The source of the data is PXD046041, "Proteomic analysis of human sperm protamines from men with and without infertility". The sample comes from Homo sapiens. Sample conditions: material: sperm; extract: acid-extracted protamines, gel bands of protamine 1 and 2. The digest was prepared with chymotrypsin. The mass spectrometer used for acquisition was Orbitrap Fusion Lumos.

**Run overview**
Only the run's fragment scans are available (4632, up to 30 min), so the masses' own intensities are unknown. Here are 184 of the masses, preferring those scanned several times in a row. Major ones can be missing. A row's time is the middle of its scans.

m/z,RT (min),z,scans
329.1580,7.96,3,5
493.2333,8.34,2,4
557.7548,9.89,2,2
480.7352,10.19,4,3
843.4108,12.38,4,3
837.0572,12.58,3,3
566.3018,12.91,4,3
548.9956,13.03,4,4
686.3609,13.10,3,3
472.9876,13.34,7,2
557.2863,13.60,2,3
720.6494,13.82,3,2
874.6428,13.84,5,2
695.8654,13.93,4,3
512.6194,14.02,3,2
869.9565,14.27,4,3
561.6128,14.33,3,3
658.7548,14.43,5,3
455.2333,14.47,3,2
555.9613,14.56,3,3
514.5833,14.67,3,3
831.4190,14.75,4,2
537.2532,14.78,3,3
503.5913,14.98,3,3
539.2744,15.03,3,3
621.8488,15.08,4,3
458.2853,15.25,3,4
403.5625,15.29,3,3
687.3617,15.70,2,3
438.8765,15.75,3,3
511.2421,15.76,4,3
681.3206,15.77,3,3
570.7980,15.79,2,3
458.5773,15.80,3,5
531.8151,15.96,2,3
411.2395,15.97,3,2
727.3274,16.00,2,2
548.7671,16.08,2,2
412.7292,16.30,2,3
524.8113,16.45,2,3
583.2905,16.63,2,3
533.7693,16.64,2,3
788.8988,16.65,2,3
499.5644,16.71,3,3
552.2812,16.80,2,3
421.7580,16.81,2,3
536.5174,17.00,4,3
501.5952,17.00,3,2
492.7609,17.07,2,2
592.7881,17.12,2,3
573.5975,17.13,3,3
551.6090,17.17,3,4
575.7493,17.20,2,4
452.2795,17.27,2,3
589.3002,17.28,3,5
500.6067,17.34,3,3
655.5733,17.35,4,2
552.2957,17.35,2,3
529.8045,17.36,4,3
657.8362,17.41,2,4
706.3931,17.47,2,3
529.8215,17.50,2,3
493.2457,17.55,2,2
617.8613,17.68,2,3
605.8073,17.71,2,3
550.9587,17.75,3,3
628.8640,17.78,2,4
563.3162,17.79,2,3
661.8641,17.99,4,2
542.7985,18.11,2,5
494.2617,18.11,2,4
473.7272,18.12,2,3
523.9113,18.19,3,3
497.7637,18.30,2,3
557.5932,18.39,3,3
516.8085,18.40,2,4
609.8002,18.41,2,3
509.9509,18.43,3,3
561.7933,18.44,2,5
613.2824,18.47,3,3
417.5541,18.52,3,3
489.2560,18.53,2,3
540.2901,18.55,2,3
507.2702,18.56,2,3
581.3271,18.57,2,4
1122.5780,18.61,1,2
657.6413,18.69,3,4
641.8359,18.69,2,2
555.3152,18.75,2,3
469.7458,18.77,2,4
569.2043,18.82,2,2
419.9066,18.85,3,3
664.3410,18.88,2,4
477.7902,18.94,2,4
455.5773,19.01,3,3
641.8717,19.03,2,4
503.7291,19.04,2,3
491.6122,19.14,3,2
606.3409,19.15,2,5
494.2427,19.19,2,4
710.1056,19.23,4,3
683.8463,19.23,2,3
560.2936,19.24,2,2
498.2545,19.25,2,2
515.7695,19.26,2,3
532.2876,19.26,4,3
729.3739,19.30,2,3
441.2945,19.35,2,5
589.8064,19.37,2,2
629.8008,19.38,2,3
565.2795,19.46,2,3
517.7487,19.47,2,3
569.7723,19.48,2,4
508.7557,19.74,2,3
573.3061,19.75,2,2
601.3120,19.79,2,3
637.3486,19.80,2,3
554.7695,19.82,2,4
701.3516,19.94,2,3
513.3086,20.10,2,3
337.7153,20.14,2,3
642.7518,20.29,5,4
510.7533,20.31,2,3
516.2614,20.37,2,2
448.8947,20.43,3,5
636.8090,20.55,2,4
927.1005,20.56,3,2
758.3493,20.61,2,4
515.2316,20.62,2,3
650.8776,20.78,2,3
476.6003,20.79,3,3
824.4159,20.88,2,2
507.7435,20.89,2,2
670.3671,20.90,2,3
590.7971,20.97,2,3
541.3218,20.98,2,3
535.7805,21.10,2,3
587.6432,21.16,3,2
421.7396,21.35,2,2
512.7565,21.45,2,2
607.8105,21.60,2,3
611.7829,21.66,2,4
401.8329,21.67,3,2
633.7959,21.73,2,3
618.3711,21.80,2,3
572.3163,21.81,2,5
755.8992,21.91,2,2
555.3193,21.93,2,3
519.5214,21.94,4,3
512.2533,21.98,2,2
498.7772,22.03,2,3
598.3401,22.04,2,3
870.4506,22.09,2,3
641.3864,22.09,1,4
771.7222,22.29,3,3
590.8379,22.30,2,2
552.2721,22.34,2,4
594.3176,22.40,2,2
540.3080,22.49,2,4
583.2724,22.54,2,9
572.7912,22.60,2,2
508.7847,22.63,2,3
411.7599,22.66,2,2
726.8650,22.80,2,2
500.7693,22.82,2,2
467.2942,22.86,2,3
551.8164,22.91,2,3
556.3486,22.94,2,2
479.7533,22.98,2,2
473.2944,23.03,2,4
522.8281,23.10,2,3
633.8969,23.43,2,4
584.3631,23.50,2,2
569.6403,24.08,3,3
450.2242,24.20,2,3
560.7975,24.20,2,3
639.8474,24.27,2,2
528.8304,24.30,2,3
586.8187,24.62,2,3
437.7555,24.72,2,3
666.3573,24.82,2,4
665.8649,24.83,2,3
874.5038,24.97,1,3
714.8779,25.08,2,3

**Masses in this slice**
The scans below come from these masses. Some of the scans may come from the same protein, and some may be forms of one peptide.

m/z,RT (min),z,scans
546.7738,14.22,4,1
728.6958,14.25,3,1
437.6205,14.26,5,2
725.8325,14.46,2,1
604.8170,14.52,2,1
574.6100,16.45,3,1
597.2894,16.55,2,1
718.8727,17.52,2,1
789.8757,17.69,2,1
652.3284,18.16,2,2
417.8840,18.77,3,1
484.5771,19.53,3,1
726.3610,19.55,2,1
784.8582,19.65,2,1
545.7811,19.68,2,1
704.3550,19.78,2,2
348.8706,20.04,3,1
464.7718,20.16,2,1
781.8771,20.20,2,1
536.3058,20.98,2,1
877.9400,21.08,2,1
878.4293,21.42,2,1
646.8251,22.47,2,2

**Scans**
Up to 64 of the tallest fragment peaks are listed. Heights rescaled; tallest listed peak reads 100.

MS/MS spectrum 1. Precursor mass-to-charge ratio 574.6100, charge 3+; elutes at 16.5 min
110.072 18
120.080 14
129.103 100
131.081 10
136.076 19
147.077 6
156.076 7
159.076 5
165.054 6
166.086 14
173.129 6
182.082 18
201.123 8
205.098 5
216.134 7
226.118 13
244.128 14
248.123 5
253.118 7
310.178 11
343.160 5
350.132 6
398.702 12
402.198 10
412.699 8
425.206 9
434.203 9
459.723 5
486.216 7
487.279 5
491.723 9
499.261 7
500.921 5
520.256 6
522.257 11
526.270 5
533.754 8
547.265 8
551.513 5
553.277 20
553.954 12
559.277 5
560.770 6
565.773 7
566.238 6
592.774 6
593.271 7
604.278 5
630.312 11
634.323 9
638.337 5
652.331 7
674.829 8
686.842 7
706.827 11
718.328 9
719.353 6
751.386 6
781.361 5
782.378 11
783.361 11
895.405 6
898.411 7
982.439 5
Putative peptide: SAKDIDGHM[Oxidation]VNLDKY
P(correct): 99%
Protein: Phospholipid hydroperoxide glutathione peroxidase GPX4 (GPX4, P36969)
Fragment ions: 553.277 is prec-CH4SO+++; 136.076 is imm. Y; 110.072 is imm. H; 182.082 is y1; 630.312 is b6; 706.827 is b13++; 782.378 is y13++; 310.178 is y2; 402.198 is b4; 131.081 is a2; 718.328 is y12++; 425.206 is y3; 634.323 is y5-H2O; 412.699 is b8++; 652.331 is y5; 486.216 is b9++; 593.271 is b11++ M+1; 147.077 is y2-NH3++; 592.774 is b11++; 343.160 is int. NLD; 604.278 is y10++; 159.076 is b2

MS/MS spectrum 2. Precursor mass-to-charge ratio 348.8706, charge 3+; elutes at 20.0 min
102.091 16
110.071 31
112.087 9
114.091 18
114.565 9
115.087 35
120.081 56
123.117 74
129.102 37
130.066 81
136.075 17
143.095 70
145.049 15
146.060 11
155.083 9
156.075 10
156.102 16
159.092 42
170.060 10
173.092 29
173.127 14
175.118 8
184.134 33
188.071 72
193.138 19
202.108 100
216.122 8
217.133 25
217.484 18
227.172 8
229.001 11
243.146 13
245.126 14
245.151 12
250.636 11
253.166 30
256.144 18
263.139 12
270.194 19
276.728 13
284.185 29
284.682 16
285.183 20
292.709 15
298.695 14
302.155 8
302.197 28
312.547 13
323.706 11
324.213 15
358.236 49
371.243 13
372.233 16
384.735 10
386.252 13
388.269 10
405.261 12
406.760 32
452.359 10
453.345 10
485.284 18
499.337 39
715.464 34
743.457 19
Putative peptide: IRTKPFPW
P(correct): 85%
Alternatives: another sequence or form (confidence 15%)
Protein: Cytochrome c oxidase subunit 6A1, mitochondrial (COX6A1, P12074)
Fragment ions: 120.081 is imm. F; 159.092 is imm. W; 499.337 is b4; 715.464 is a6; 253.166 is b2-NH3; 270.194 is b2; 743.457 is b6; 372.233 is b6++; 298.695 is b5++; 371.243 is b3; 112.087 is imm. R-NH3; 302.155 is y2

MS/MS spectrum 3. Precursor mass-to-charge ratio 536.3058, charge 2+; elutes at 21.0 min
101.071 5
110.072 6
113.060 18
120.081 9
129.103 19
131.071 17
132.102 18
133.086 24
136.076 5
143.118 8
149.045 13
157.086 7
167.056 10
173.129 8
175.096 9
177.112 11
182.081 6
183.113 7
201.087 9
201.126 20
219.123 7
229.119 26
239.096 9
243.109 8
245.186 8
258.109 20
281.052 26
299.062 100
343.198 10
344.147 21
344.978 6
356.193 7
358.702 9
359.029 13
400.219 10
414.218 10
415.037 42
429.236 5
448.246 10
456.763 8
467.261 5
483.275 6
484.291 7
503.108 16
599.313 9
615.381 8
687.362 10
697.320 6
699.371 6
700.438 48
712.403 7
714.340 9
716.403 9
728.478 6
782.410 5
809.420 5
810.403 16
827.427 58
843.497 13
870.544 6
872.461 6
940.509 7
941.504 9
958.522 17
Putative peptide: IDDLKNQIL
P(correct): 50%
Alternatives: IDDLKNQII (confidence 50%)
Mass alone cannot separate the I and L versions.
Protein: Keratin, type I cytoskeletal 10 (KRT10, P13645) (or a close relative), a common contaminant
Fragment ions for the leading candidate: 827.427 is b7; 229.119 is b2; 344.147 is b3; 201.126 is a2; 132.102 is y1; 958.522 is y8; 810.403 is b7-NH3; 843.497 is y7; 414.218 is b7++; 941.504 is y8-NH3; 245.186 is y2; 615.381 is y5; 940.509 is b8; 484.291 is int. LKNQ; 356.193 is int. NQI; 699.371 is b6; 728.478 is y6; 809.420 is b7-H2O; 101.071 is imm. Q

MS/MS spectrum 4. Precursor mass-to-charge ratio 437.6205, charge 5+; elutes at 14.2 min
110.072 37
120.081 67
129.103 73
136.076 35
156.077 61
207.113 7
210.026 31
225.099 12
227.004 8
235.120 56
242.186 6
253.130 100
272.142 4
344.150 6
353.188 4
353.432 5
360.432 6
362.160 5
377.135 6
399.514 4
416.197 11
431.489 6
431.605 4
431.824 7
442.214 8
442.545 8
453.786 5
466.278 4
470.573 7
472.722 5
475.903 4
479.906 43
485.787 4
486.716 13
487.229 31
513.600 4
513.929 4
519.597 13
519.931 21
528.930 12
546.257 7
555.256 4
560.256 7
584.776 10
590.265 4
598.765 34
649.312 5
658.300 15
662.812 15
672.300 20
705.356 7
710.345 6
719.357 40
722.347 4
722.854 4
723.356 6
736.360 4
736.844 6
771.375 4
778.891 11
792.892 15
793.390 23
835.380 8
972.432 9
Putative peptide: LKSHHGEHERPEFIAYPH
P(correct): 90%
Protein: Cytochrome c oxidase subunit 6A1, mitochondrial (COX6A1, P12074)
Fragment ions: 253.130 is y2; 120.081 is imm. F; 156.077 is y1; 235.120 is y2-H2O; 479.906 is b12+++; 719.357 is b12++; 110.072 is imm. H; 136.076 is imm. Y; 487.229 is y4; 793.390 is b13++ M+1; 792.892 is b13++; 528.930 is b13+++; 225.099 is int. SH; 416.197 is y3; 242.186 is b2; 344.150 is int. SHH-H2O; 710.345 is b12-H2O++; 362.160 is int. SHH; 466.278 is b4

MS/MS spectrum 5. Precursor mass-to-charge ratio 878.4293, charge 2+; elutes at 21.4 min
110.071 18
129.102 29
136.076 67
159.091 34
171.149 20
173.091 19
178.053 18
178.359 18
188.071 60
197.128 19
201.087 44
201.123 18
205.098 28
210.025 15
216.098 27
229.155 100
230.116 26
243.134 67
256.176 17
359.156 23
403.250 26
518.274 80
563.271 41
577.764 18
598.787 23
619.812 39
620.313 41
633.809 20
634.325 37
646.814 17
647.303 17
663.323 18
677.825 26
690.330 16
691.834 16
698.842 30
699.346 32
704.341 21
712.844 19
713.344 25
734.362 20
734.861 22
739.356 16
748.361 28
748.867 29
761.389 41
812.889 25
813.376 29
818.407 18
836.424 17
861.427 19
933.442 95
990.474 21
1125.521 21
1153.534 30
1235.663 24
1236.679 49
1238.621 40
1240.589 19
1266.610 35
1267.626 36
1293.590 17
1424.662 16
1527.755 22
Putative peptide: RVFDKDGN[Deamidated]GYISAAEL
P(correct): 99%
Protein: Calmodulin-1 (CALM1, P0DP23)
Fragment ions: 933.442 is b8; 518.274 is b4; 136.076 is imm. Y; 243.134 is y2-H2O; 761.389 is b6; 1238.621 is a11; 1266.610 is b11; 1153.534 is b10; 748.867 is b14++ M+1; 748.361 is b14++; 403.250 is b3; 812.889 is b15++; 713.344 is b13++ M+1; 359.156 is int. DKD; 704.341 is b13-NH3++; 990.474 is b9; 633.809 is b11++; 712.844 is b13++; 818.407 is b7; 256.176 is b2; 1424.662 is b13; 739.356 is b14-H2O++

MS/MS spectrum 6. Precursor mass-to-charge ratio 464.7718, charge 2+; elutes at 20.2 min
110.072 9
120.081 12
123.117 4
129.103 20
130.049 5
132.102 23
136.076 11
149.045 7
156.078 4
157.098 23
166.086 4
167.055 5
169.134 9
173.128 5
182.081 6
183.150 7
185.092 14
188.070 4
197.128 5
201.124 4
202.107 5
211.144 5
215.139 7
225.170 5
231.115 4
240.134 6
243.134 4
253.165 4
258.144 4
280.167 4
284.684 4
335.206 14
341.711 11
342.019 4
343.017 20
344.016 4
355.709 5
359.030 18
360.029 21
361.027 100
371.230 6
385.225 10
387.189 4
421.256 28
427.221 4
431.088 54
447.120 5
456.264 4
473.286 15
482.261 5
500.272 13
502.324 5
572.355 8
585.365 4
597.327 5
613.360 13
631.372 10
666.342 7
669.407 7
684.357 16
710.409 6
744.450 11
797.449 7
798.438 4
Putative peptide: SPLEKEIL
P(correct): 99%
Protein: Uncharacterized protein C10orf120 (C10orf120, Q5SQS8)
Fragment ions: 421.256 is y7++; 157.098 is a2; 132.102 is y1; 684.357 is b6; 185.092 is b2; 613.360 is y5-H2O; 500.272 is int. LEKE; 744.450 is y6; 631.372 is y5; 797.449 is b7; 666.342 is b6-H2O; 371.230 is int. LEK; 710.409 is int. PLEKEI; 502.324 is y4; 597.327 is int. PLEKE; 456.264 is prec-NH3++; 427.221 is b4; 387.189 is int. EKE; 280.167 is b3-H2O

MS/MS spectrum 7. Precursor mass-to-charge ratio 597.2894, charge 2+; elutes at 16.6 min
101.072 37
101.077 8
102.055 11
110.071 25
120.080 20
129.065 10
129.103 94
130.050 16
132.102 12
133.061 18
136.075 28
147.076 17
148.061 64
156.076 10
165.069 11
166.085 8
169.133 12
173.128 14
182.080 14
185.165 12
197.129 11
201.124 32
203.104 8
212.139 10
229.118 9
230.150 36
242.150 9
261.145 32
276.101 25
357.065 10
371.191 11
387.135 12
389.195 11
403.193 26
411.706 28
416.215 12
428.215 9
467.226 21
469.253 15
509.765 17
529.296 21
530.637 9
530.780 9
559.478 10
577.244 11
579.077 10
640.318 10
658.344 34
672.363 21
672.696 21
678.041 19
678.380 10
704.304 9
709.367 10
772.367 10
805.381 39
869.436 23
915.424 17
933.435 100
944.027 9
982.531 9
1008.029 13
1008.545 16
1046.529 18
Putative peptide: TKADLEM[Oxidation]QIE
P(correct): 99%
Protein: Keratin, type I cytoskeletal 10 (KRT10, P13645) (or a close relative), a common contaminant
Fragment ions: 933.435 is b8; 148.061 is y1; 805.381 is b7; 101.072 is imm. Q; 230.150 is b2; 658.344 is b6; 261.145 is y2; 403.193 is b7++; 869.436 is b8-CH4SO; 529.296 is b5; 467.226 is b8++; 1046.529 is b9; 915.424 is b8-H2O; 130.050 is y1-H2O; 416.215 is b4; 371.191 is y3-H2O; 102.055 is imm. E; 212.139 is b2-H2O

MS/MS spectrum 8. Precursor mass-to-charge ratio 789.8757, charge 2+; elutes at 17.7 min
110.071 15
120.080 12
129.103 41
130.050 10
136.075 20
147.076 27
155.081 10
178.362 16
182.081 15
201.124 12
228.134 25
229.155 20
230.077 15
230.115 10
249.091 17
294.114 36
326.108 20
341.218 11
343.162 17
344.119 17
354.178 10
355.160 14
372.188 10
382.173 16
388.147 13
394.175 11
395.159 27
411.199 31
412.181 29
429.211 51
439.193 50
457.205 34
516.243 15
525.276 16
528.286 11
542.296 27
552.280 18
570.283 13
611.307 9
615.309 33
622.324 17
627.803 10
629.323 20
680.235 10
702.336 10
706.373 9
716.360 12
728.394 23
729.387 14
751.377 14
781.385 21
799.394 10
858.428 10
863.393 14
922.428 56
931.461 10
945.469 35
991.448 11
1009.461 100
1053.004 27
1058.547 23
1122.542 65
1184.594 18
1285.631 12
Putative peptide: GGDGGLLSGNEKVTM[Oxidation]Q
P(correct): 99%
Protein: Keratin, type I cytoskeletal 10 (KRT10, P13645) (or a close relative), a common contaminant
Fragment ions: 1009.461 is y9; 1122.542 is y10; 922.428 is y8; 429.211 is a6; 439.193 is b6-H2O; 294.114 is y2; 945.469 is y9-CH4SO; 457.205 is b6; 395.159 is y3; 147.076 is y1; 542.296 is a7; 228.134 is int. GGL; 1058.547 is y10-CH4SO; 326.108 is b5-H2O; 1184.594 is b13; 552.280 is b7-H2O; 344.119 is b5; 622.324 is y5; 249.091 is int. TM[Oxidation]; 343.162 is int. DGGL; 230.077 is b3; 751.377 is y6; 570.283 is b7; 388.147 is int. SGNE; 201.124 is int. LS; 1285.631 is b14; 991.448 is y9-H2O; 341.218 is int. GGLL; 354.178 is int. NEK-H2O; 858.428 is y8-CH4SO; 372.188 is int. NEK; 130.050 is y1-NH3; 230.115 is y2-CH4SO

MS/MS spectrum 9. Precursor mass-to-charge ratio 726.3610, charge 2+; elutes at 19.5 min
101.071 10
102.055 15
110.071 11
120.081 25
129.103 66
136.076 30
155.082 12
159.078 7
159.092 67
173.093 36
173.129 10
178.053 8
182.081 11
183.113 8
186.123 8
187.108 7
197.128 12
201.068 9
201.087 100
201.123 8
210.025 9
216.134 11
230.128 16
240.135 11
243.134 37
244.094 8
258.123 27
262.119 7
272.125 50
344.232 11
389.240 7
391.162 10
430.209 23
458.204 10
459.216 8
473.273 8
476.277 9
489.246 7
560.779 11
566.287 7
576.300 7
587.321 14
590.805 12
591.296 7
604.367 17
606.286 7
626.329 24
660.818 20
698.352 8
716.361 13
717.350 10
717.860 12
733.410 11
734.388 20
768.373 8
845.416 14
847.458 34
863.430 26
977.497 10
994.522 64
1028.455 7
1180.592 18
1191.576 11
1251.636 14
Putative peptide: AEAWFNEKSKEL
P(correct): 99%
Protein: Keratin, type I cytoskeletal 10 (KRT10, P13645) (or a close relative), a common contaminant
Fragment ions: 201.087 is b2; 159.092 is imm. W; 994.522 is y8; 272.125 is b3; 243.134 is y2-H2O; 173.093 is a2; 847.458 is y7; 258.123 is int. AW; 120.081 is imm. F; 626.329 is y10++; 430.209 is a4; 660.818 is b11++; 1180.592 is y9; 604.367 is y5; 230.128 is int. AW-CO; 102.055 is imm. E; 1251.636 is y10; 590.805 is y9++; 216.134 is int. KS; 733.410 is y6; 1191.576 is b10; 344.232 is int. KSK; 458.204 is b4; 717.350 is prec-H2O++; 391.162 is int. FNE; 977.497 is y8-NH3; 476.277 is y4; 473.273 is int. EKSK; 244.094 is int. NE; 389.240 is y3; 262.119 is int. FN; 489.246 is y8-NH3++

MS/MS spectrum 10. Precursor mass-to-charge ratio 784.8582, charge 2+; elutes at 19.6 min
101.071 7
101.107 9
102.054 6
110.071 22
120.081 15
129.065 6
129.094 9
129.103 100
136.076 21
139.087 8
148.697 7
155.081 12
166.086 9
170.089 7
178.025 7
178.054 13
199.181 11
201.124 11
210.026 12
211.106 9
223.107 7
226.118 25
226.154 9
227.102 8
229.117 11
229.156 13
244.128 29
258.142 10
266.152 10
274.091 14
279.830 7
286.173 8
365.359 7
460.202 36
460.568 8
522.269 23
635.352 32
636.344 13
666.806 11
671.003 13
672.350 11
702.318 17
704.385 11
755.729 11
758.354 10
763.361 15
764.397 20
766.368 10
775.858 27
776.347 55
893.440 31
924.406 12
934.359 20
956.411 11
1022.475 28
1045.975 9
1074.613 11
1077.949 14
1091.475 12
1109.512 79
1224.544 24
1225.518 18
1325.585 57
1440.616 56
Putative peptide: KDTDSEEEIREAF
P(correct): 99%
Protein: Calmodulin-1 (CALM1, P0DP23)
Fragment ions: 1109.512 is y9; 1325.585 is y11; 1440.616 is y12; 776.347 is prec-NH3++; 460.202 is b4; 635.352 is y5; 893.440 is y7; 244.128 is b2; 1022.475 is y8; 775.858 is prec-H2O++; 226.118 is b2-H2O; 1224.544 is y10; 522.269 is y4; 764.397 is y6; 934.359 is b8; 702.318 is b12++; 120.081 is imm. F; 666.806 is b11++; 166.086 is y1; 101.107 is a1; 227.102 is b2-NH3; 102.054 is imm. E

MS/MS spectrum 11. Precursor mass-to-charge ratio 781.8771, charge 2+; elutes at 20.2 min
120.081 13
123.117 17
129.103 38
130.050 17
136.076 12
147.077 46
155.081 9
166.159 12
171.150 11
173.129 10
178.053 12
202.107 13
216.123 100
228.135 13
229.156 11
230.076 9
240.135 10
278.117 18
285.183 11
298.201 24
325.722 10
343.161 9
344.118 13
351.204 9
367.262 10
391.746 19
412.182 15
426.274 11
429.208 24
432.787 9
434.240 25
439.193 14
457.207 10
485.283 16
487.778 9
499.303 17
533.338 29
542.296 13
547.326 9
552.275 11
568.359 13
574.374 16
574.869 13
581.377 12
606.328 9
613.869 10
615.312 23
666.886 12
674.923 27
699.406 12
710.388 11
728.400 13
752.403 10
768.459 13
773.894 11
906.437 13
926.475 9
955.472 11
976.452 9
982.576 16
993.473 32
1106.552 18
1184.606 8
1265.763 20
Against scan 8, the neutral mass is about 16.00 Da lighter. The peaks in common include that scan's b3, b5, b6, b13 and y1. Moved by the same mass: that scan's y2 to 278.117, y5 to 606.328, y8 to 906.437, y9 to 993.473, y10 to 1106.552.
Putative peptide: GGDGGLLSGNEKVTMQ
P(correct): 99%
Protein: Keratin, type I cytoskeletal 10 (KRT10, P13645) (or a close relative), a common contaminant
Fragment ions: 147.077 is y1; 993.473 is y9; 429.208 is a6; 1106.552 is y10; 278.117 is y2; 130.050 is y1-NH3; 439.193 is b6-H2O; 906.437 is y8; 344.118 is b5; 228.135 is int. GGL; 552.275 is b7-H2O; 457.207 is b6; 230.076 is b3; 976.452 is y9-NH3; 343.161 is int. DGGL; 606.328 is y5; 1184.606 is b13

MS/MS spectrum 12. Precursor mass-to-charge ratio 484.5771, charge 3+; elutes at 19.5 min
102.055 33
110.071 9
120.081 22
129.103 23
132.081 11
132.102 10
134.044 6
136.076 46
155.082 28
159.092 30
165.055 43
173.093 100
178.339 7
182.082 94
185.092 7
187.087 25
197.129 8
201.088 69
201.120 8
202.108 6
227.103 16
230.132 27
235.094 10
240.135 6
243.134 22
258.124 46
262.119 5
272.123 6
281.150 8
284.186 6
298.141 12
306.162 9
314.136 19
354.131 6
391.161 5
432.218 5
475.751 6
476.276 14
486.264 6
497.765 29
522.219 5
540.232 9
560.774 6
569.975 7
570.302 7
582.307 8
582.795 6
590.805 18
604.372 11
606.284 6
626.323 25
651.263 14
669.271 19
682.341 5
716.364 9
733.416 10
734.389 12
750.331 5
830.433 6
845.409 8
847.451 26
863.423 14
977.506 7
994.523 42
The same neutral mass as scan 9, at another charge and at about the same time. Shared peaks include scan 9's b3, y4, y5, y6, y7, y8, y9++ and y10++.
Putative peptide: AEAWFNEKSKEL
P(correct): 99%
Protein: Keratin, type I cytoskeletal 10 (KRT10, P13645) (or a close relative), a common contaminant
Fragment ions: 173.093 is a2; 201.088 is b2; 994.523 is y8; 102.055 is imm. E; 159.092 is imm. W; 497.765 is y8++; 847.451 is y7; 626.323 is y10++; 243.134 is y2-H2O; 120.081 is imm. F; 590.805 is y9++; 476.276 is y4; 604.372 is y5; 733.416 is y6; 132.102 is y1; 830.433 is y7-NH3; 272.123 is b3; 391.161 is int. FNE

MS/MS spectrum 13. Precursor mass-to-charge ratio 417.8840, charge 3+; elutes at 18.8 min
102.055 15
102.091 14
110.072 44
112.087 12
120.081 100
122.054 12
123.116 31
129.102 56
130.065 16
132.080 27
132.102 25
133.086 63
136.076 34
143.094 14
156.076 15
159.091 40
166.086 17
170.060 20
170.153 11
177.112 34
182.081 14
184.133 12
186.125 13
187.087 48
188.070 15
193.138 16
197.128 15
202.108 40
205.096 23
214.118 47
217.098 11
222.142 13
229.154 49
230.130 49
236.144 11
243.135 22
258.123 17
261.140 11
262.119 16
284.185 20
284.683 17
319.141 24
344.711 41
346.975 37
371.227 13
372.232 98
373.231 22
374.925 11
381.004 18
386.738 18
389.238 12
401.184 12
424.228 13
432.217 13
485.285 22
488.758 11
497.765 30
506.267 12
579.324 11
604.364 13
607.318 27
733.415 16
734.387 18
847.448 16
Against scan 9, the neutral mass is about 200.08 Da lighter. The peaks in common include that scan's y3, y5, y6 and y7. Shifted by that mass: scan 9's b4 to 258.123 (b2 here).
Putative peptide: AWFNEKSKEL
P(correct): 99%
Protein: Keratin, type I cytoskeletal 10 (KRT10, P13645) (or a close relative), a common contaminant
Fragment ions: 120.081 is imm. F; 230.130 is a2; 159.091 is imm. W; 497.765 is y8++; 132.102 is y1; 243.135 is y2-H2O; 258.123 is b2; 847.448 is y7; 733.415 is y6; 102.055 is imm. E; 604.364 is y5; 371.227 is y3-H2O; 424.228 is y7++; 389.238 is y3; 488.758 is y8-H2O++

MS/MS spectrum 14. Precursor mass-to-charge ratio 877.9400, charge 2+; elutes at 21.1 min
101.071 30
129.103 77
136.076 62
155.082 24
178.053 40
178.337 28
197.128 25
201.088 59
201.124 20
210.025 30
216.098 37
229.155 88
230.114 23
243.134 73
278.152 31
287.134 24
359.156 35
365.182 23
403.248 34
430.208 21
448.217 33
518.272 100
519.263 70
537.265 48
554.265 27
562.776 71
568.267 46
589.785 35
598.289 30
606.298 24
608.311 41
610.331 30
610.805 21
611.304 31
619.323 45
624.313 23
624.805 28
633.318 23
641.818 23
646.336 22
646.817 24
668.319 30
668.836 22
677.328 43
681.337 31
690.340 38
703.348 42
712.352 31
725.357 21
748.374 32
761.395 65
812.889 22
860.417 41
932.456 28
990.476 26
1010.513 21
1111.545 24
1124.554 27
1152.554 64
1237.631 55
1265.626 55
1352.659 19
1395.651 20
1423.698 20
Relative to scan 5, the neutral mass is about 0.98 Da lighter. The peaks in common include that scan's b3, b4 and b6. Moved by the same mass, divided by the ion's charge: that scan's b8 to 932.456, b10 to 1152.554, b11 to 1265.626, b11++ to 633.318, b13 to 1423.698.
Putative peptide: RVFDKDGNGYISAAEL
P(correct): 99%
Protein: Calmodulin-1 (CALM1, P0DP23)
Fragment ions: 518.272 is b4; 243.134 is y2-H2O; 761.395 is b6; 1152.554 is b10; 136.076 is imm. Y; 1237.631 is a11; 1265.626 is b11; 568.267 is b10-NH3++; 703.348 is b13-H2O++; 359.156 is int. DKD; 403.248 is b3; 448.217 is int. NGYI; 712.352 is b13++; 668.319 is b12-NH3++; 624.805 is b11-NH3++; 932.456 is b8; 1124.554 is a10; 230.114 is int. SAA; 633.318 is b11++; 624.313 is b11-H2O++; 1423.698 is b13; 1352.659 is b12

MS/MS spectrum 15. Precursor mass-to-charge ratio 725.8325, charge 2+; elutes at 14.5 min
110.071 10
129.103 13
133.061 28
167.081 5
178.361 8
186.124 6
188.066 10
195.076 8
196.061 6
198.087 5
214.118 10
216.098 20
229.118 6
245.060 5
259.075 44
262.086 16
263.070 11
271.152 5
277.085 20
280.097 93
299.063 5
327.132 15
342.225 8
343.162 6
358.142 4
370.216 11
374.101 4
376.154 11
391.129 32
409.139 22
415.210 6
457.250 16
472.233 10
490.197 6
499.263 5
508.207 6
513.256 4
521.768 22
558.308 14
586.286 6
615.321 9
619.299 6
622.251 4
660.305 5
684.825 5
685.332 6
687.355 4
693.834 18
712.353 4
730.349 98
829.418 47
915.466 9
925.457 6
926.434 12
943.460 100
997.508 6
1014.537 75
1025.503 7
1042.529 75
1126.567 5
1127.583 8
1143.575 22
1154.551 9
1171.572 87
Putative peptide: RNVSTGDVNVEM[Oxidation]N
P(correct): 99%
Protein: Keratin, type I cytoskeletal 10 (KRT10, P13645) (or a close relative), a common contaminant
Fragment ions: 943.460 is b9; 730.349 is b7; 280.097 is y2; 1171.572 is b11; 1042.529 is b10; 1014.537 is a10; 829.418 is b8; 259.075 is int. EM[Oxidation]-H2O; 391.129 is y3-H2O; 133.061 is y1; 1143.575 is a11; 409.139 is y3; 521.768 is b10++; 216.098 is y2-CH4SO; 277.085 is int. EM[Oxidation]; 693.834 is prec-CH4SO++; 457.250 is b4; 262.086 is y2-H2O; 926.434 is b9-NH3; 370.216 is b3; 376.154 is int. VEM[Oxidation]; 263.070 is y2-NH3; 472.233 is b9++; 214.118 is int. NV; 615.321 is b6; 1154.551 is b11-NH3; 915.466 is a9; 342.225 is a3; 1025.503 is b10-NH3; 508.207 is y4; 186.124 is int. NV-CO; 415.210 is b8++; 925.457 is b9-H2O; 586.286 is b11++; 229.118 is int. VE; 490.197 is y4-H2O; 343.162 is int. NVE; 271.152 is b2; 622.251 is y5; 358.142 is int. VEM[Oxidation]-H2O; 513.256 is b10-NH3++

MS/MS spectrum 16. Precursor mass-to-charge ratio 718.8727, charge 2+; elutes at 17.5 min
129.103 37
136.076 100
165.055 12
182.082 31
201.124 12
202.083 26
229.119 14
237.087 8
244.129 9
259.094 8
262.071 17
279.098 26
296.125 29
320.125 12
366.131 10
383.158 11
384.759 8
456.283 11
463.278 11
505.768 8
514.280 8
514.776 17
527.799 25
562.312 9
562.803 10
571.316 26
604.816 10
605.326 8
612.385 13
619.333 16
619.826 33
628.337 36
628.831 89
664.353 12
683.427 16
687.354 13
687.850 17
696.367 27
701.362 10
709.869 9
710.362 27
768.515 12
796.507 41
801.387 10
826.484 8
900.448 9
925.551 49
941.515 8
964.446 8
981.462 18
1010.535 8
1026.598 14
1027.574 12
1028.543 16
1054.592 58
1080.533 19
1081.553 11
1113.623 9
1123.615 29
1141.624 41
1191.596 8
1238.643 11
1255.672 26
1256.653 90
Putative peptide: LDKVRALEESNY
P(correct): 99%
Protein: Keratin, type I cytoskeletal 10 (KRT10, P13645) (or a close relative), a common contaminant
Fragment ions: 136.076 is imm. Y; 1054.592 is b9; 925.551 is b8; 796.507 is b7; 1141.624 is b10; 628.337 is b11++; 619.826 is b11-NH3++; 182.082 is y1; 1123.615 is b10-H2O; 296.125 is y2; 710.362 is prec-NH3++; 1255.672 is b11; 202.083 is int. SN; 571.316 is b10++; 279.098 is y2-NH3; 527.799 is b9++; 1080.533 is y9; 981.462 is y8; 683.427 is b6; 619.333 is b11-H2O++; 229.119 is b2; 1026.598 is a9; 612.385 is b5; 768.515 is a7; 201.124 is a2; 463.278 is b8++; 383.158 is y3; 456.283 is b4; 1238.643 is b11-NH3; 366.131 is y3-NH3; 604.816 is y10++; 562.803 is b10-NH3++; 1113.623 is a10; 244.129 is int. DK; 709.869 is prec-H2O++; 562.312 is b10-H2O++; 1191.596 is y10-NH3; 964.446 is y8-NH3; 259.094 is int. EE

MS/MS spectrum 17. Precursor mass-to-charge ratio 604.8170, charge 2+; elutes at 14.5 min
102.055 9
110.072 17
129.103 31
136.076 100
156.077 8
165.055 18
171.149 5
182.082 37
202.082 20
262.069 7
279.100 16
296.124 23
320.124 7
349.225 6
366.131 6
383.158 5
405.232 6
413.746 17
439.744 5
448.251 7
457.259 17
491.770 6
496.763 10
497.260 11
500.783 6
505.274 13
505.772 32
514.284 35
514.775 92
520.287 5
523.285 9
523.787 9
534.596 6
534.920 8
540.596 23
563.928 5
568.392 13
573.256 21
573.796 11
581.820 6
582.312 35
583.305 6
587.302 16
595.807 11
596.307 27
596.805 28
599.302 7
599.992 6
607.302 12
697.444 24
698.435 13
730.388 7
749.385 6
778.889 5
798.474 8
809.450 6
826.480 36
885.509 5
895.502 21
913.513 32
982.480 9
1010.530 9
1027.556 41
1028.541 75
Relative to scan 16, this peptide measures about 228.11 Da lighter. Shared peaks include scan 16's y1, y2 and y3. Moved by the same mass, divided by the ion's charge: that scan's b7 to 568.392 (b5 here), b8 to 697.444 (b6 here), b8++ to 349.225 (b6++ here), b9 to 826.480 (b7 here), b9++ to 413.746 (b7++ here).
Putative peptide: KVRALEESNY
P(correct): 99%
Protein: Keratin, type I cytoskeletal 10 (KRT10, P13645) (or a close relative), a common contaminant
Fragment ions: 136.076 is imm. Y; 1027.556 is b9; 182.082 is y1; 826.480 is b7; 514.284 is b9++; 913.513 is b8; 505.772 is b9-NH3++; 596.805 is prec-NH3++ M+1; 596.307 is prec-NH3++; 697.444 is b6; 296.124 is y2; 895.502 is b8-H2O; 202.082 is int. SN; 457.259 is b8++; 413.746 is b7++; 279.100 is y2-NH3; 505.274 is b9-H2O++; 568.392 is b5; 595.807 is prec-H2O++; 1010.530 is b9-NH3; 102.055 is imm. E; 448.251 is b8-H2O++; 366.131 is y3-NH3; 349.225 is b6++; 809.450 is b7-NH3; 405.232 is b7-NH3++; 383.158 is y3

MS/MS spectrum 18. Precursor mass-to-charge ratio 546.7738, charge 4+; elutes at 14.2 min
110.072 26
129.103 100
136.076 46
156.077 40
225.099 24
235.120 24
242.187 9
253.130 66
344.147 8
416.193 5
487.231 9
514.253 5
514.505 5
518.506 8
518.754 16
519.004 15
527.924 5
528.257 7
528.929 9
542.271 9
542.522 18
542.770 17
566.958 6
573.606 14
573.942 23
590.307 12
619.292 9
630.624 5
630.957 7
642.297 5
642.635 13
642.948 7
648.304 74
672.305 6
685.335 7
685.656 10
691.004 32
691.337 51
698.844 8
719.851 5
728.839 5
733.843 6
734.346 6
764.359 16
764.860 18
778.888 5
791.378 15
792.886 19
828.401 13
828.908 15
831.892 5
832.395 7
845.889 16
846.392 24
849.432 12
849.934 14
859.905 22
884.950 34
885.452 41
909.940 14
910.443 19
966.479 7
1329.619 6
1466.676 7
The same neutral mass as scan 4, at another charge and at about the same time. Shared peaks include that scan's b2, b13++, b13+++, y1, y2, y3 and y4.
Putative peptide: LKSHHGEHERPEFIAYPH
P(correct): 99%
Protein: Cytochrome c oxidase subunit 6A1, mitochondrial (COX6A1, P12074)
Fragment ions: 648.304 is y16+++; 253.130 is y2; 691.337 is y17+++ M+1; 136.076 is imm. Y; 885.452 is b15++ M+1; 156.077 is y1; 884.950 is b15++; 691.004 is y17+++; 110.072 is imm. H; 235.120 is y2-H2O; 225.099 is int. SH; 573.942 is y14+++ M+1; 859.905 is y14++; 792.886 is b13++; 542.522 is prec-NH3++++; 542.770 is prec-NH3++++ M+1; 518.754 is y17++++ M+1; 519.004 is y17++++ M+2; 791.378 is y13++; 573.606 is y14+++; 849.934 is b14++ M+1; 590.307 is b15+++; 849.432 is b14++; 542.271 is prec-H2O++++; 242.187 is b2; 528.929 is b13+++; 619.292 is y15+++; 487.231 is y4; 518.506 is y17++++; 966.479 is b16++; 528.257 is b9++; 527.924 is y13+++; 416.193 is y3

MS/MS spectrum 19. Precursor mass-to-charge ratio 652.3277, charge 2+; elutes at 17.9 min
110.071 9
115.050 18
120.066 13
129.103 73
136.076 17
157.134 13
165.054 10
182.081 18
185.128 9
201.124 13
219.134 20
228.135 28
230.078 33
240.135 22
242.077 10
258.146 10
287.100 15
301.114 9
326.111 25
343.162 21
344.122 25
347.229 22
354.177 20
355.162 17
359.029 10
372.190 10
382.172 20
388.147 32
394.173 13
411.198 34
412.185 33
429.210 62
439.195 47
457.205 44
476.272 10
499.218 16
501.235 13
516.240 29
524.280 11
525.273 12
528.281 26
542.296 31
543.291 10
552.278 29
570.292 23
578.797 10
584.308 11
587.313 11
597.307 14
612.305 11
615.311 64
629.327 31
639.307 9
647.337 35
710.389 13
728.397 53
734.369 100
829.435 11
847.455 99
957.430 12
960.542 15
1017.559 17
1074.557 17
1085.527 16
Relative to scan 11, the neutral mass is about 259.10 Da lighter. Recurring here: scan 11's b3, b5 and b6. Shifted by that mass: scan 11's y5 to 347.229 (y3 here), y8 to 647.337 (y6 here), y9 to 734.369 (y7 here), y10 to 847.455 (y8 here).
Putative peptide: GGDGGLLSGNEKVT
P(correct): 99%
Protein: Keratin, type I cytoskeletal 10 (KRT10, P13645) (or a close relative), a common contaminant
Fragment ions: 734.369 is y7; 847.455 is y8; 615.311 is y13-NH3++; 429.210 is a6; 439.195 is b6-H2O; 457.205 is b6; 647.337 is y6; 230.078 is b3; 388.147 is int. SGNE; 629.327 is y6-H2O; 542.296 is a7; 552.278 is b7-H2O; 228.135 is int. GGL; 344.122 is b5; 326.111 is b5-H2O; 570.292 is b7; 347.229 is y3; 240.135 is int. EK-H2O; 343.162 is int. DGGL; 354.177 is int. NEK-H2O; 219.134 is y2; 115.050 is b2; 1017.559 is y10; 1085.527 is b12; 960.542 is y9; 287.100 is b4; 120.066 is y1; 201.124 is y2-H2O; 957.430 is b11; 829.435 is y8-H2O; 476.272 is y4; 372.190 is int. NEK; 258.146 is int. EK; 639.307 is b8-H2O; 301.114 is int. GNE

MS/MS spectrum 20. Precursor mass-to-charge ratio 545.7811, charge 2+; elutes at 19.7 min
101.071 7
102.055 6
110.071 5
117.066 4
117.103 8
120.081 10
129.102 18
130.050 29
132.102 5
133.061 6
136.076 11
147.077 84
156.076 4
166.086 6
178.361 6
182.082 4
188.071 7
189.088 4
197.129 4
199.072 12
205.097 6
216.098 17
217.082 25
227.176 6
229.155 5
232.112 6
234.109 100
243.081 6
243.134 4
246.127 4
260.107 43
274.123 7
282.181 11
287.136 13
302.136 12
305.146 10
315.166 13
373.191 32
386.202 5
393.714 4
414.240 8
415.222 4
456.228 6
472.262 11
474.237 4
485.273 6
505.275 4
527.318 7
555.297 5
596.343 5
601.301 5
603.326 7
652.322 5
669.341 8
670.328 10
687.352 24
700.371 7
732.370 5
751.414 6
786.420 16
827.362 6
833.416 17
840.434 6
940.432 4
Putative peptide: VC[Carbamidomethyl]IVTNVASQ
P(correct): 99%
Protein: Phospholipid hydroperoxide glutathione peroxidase GPX4 (GPX4, P36969)
Fragment ions: 234.109 is y2; 147.077 is y1; 260.107 is b2; 373.191 is b3; 130.050 is y1-NH3; 217.082 is y2-NH3; 687.352 is b6; 216.098 is y2-H2O; 786.420 is b7; 287.136 is y3-H2O; 315.166 is int. VTN; 472.262 is b4; 670.328 is b6-NH3; 305.146 is y3; 669.341 is b6-H2O; 274.123 is int. C[Carbamidomethyl]I; 101.071 is imm. Q; 700.371 is y7-H2O; 232.112 is a2; 840.434 is b8-NH3; 386.202 is y4-H2O; 555.297 is b5-H2O; 601.301 is y6-H2O; 474.237 is int. C[Carbamidomethyl]IVT; 246.127 is int. C[Carbamidomethyl]I-CO

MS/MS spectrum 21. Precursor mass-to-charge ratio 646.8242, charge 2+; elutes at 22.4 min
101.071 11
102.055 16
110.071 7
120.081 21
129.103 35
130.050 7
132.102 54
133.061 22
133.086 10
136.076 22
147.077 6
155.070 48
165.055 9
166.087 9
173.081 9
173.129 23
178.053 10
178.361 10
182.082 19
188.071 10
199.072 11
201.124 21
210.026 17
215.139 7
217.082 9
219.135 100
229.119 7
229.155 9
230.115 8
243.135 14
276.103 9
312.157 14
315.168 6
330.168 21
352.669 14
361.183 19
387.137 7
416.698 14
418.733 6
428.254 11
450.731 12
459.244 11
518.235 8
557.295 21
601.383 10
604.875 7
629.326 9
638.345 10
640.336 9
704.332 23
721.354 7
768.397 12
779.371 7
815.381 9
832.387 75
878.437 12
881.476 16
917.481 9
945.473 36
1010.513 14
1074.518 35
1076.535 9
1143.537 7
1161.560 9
Putative peptide: KADLEM[Oxidation]QIESL
P(correct): 99%
Protein: Keratin, type I cytoskeletal 10 (KRT10, P13645) (or a close relative), a common contaminant
Fragment ions: 219.135 is y2; 832.387 is b7; 132.102 is y1; 945.473 is b8; 1074.518 is b9; 704.332 is b6; 557.295 is b5; 330.168 is y3-H2O; 201.124 is y2-H2O; 881.476 is b8-CH4SO; 102.055 is imm. E; 416.698 is b7++; 1010.513 is b9-CH4SO; 243.135 is int. LE; 352.669 is b6++; 428.254 is b4; 101.071 is imm. Q; 199.072 is int. ES-H2O; 1161.560 is b10; 276.103 is int. M[Oxidation]Q; 640.336 is b6-CH4SO; 917.481 is a8; 217.082 is int. ES; 1143.537 is b10-H2O; 215.139 is int. LE-CO; 229.119 is int. DL; 315.168 is b3

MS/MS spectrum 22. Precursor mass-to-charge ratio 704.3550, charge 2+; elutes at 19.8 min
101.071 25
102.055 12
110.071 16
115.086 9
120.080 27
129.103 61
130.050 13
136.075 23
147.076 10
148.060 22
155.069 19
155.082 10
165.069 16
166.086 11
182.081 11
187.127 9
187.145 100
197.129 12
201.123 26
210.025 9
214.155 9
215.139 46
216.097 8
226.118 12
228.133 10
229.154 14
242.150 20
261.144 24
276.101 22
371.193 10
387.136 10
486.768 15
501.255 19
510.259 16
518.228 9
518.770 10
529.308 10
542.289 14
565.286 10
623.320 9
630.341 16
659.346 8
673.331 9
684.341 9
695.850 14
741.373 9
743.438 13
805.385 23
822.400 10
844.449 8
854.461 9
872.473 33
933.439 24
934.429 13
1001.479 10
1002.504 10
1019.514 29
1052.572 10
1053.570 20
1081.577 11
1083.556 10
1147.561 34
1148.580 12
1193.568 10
Relative to scan 7, the neutral mass is about 214.13 Da heavier. The peaks in common include scan 7's y1 and y2. Shifted by that mass, divided by the ion's charge: that scan's b4 to 630.341 (b6 here), b5 to 743.438 (b7 here), b6 to 872.473 (b8 here), b7 to 1019.514 (b9 here), b7++ to 510.259 (b9++ here).
Putative peptide: TLTKADLEM[Oxidation]QIE
P(correct): 99%
Protein: Keratin, type I cytoskeletal 10 (KRT10, P13645) (or a close relative), a common contaminant
Fragment ions: 187.145 is a2; 215.139 is b2; 1147.561 is b10; 872.473 is b8; 1019.514 is b9; 101.071 is imm. Q; 261.144 is y2; 148.060 is y1; 276.101 is int. M[Oxidation]Q; 242.150 is int. QI; 501.255 is b9-H2O++; 510.259 is b9++; 630.341 is b6; 695.850 is prec-NH3++; 743.438 is b7; 130.050 is y1-H2O; 102.055 is imm. E; 197.129 is b2-H2O; 565.286 is b10-H2O++; 371.193 is y3-H2O; 1001.479 is b9-H2O; 1193.568 is y10; 214.155 is int. QI-CO; 518.228 is y4-H2O; 854.461 is b8-H2O

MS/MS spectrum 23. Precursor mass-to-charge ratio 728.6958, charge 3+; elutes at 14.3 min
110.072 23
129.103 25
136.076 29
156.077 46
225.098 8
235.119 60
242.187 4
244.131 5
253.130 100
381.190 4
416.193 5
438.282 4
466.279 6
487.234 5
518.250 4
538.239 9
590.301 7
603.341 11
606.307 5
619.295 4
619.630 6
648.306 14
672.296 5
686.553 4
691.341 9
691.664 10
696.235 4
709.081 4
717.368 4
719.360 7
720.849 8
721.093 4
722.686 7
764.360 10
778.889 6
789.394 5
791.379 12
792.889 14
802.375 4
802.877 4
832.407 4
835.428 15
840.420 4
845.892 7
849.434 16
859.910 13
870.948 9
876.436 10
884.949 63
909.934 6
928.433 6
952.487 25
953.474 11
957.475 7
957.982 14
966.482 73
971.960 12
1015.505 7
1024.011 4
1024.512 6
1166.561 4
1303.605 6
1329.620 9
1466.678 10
The same neutral mass as scan 18, in a different charge state and at about the same time. Recurring here: scan 18's y1, y2, y3, y4, y13++, y14++, y15+++ and y16+++.
Putative peptide: LKSHHGEHERPEFIAYPH
P(correct): 99%
Protein: Cytochrome c oxidase subunit 6A1, mitochondrial (COX6A1, P12074)
Fragment ions: 253.130 is y2; 966.482 is b16++; 884.949 is b15++; 235.119 is y2-H2O; 156.077 is y1; 136.076 is imm. Y; 110.072 is imm. H; 849.434 is b14++; 648.306 is y16+++; 957.982 is b16-NH3++; 792.889 is b13++; 859.910 is y14++; 971.960 is y16++; 791.379 is y13++; 603.341 is b5; 876.436 is y7; 225.098 is int. SH; 957.475 is b16-H2O++; 722.686 is prec-H2O+++; 719.360 is b12++; 466.279 is b4; 928.433 is y15++; 619.630 is y15+++ M+1; 789.394 is b7; 416.193 is y3; 487.234 is y4; 606.307 is b10++; 438.282 is a4; 840.420 is b14-H2O++; 242.187 is b2; 619.295 is y15+++

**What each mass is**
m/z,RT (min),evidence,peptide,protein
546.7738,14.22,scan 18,LKSHHGEHERPEFIAYPH,COX6A1
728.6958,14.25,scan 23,LKSHHGEHERPEFIAYPH,COX6A1
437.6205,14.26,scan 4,LKSHHGEHERPEFIAYPH,COX6A1
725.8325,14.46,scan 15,RNVSTGDVNVEM[Oxidation]N,"KRT10 (or a close relative), a contaminant"
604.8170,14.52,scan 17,KVRALEESNY,"KRT10 (or a close relative), a contaminant"
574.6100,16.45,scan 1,SAKDIDGHM[Oxidation]VNLDKY,GPX4
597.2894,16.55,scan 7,TKADLEM[Oxidation]QIE,"KRT10 (or a close relative), a contaminant"
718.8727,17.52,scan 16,LDKVRALEESNY,"KRT10 (or a close relative), a contaminant"
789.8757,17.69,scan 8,GGDGGLLSGNEKVTM[Oxidation]Q,"KRT10 (or a close relative), a contaminant"
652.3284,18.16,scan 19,GGDGGLLSGNEKVT,"KRT10 (or a close relative), a contaminant"
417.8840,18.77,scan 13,AWFNEKSKEL,"KRT10 (or a close relative), a contaminant"
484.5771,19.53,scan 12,AEAWFNEKSKEL,"KRT10 (or a close relative), a contaminant"
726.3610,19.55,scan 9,AEAWFNEKSKEL,"KRT10 (or a close relative), a contaminant"
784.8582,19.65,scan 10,KDTDSEEEIREAF,CALM1
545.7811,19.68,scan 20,VC[Carbamidomethyl]IVTNVASQ,GPX4
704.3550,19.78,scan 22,TLTKADLEM[Oxidation]QIE,"KRT10 (or a close relative), a contaminant"
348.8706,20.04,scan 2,IRTKPFPW,COX6A1
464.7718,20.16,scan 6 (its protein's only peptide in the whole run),SPLEKEIL,C10orf120 (rests on one peptide)
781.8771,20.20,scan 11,GGDGGLLSGNEKVTMQ,"KRT10 (or a close relative), a contaminant"
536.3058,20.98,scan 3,IDDLKNQIL (I or L uncertain),"KRT10 (or a close relative), a contaminant"
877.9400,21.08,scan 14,RVFDKDGNGYISAAEL,CALM1
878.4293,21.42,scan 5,RVFDKDGN[Deamidated]GYISAAEL,CALM1
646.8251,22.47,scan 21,KADLEM[Oxidation]QIESL,"KRT10 (or a close relative), a contaminant"

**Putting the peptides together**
- Scans 1 and 20: 2 peptides of Phospholipid hydroperoxide glutathione peroxidase GPX4 (GPX4, P36969). These scans cover residues 45-59 and 63-72 of its 197 residues.
- Scans 2, 4, 18 and 23: 2 peptides of Cytochrome c oxidase subunit 6A1, mitochondrial (COX6A1, P12074). These scans cover residues 59-76 and 79-86 of its 109 residues.
- Scans 3, 7, 8, 9, 11, 12, 13, 15, 16, 17, 19, 21 and 22: 11 peptides of Keratin, type I cytoskeletal 10 (KRT10, P13645), a common contaminant. These scans cover residues 136-151, 161-172, 203-211, 263-276, 295-307 and 336-347 of its 584 residues. 1 of the peptides could also come from a close relative.
- Scans 5, 10 and 14: 2 peptides of Calmodulin-1 (CALM1, P0DP23). These scans cover residues 78-106 of its 149 residues.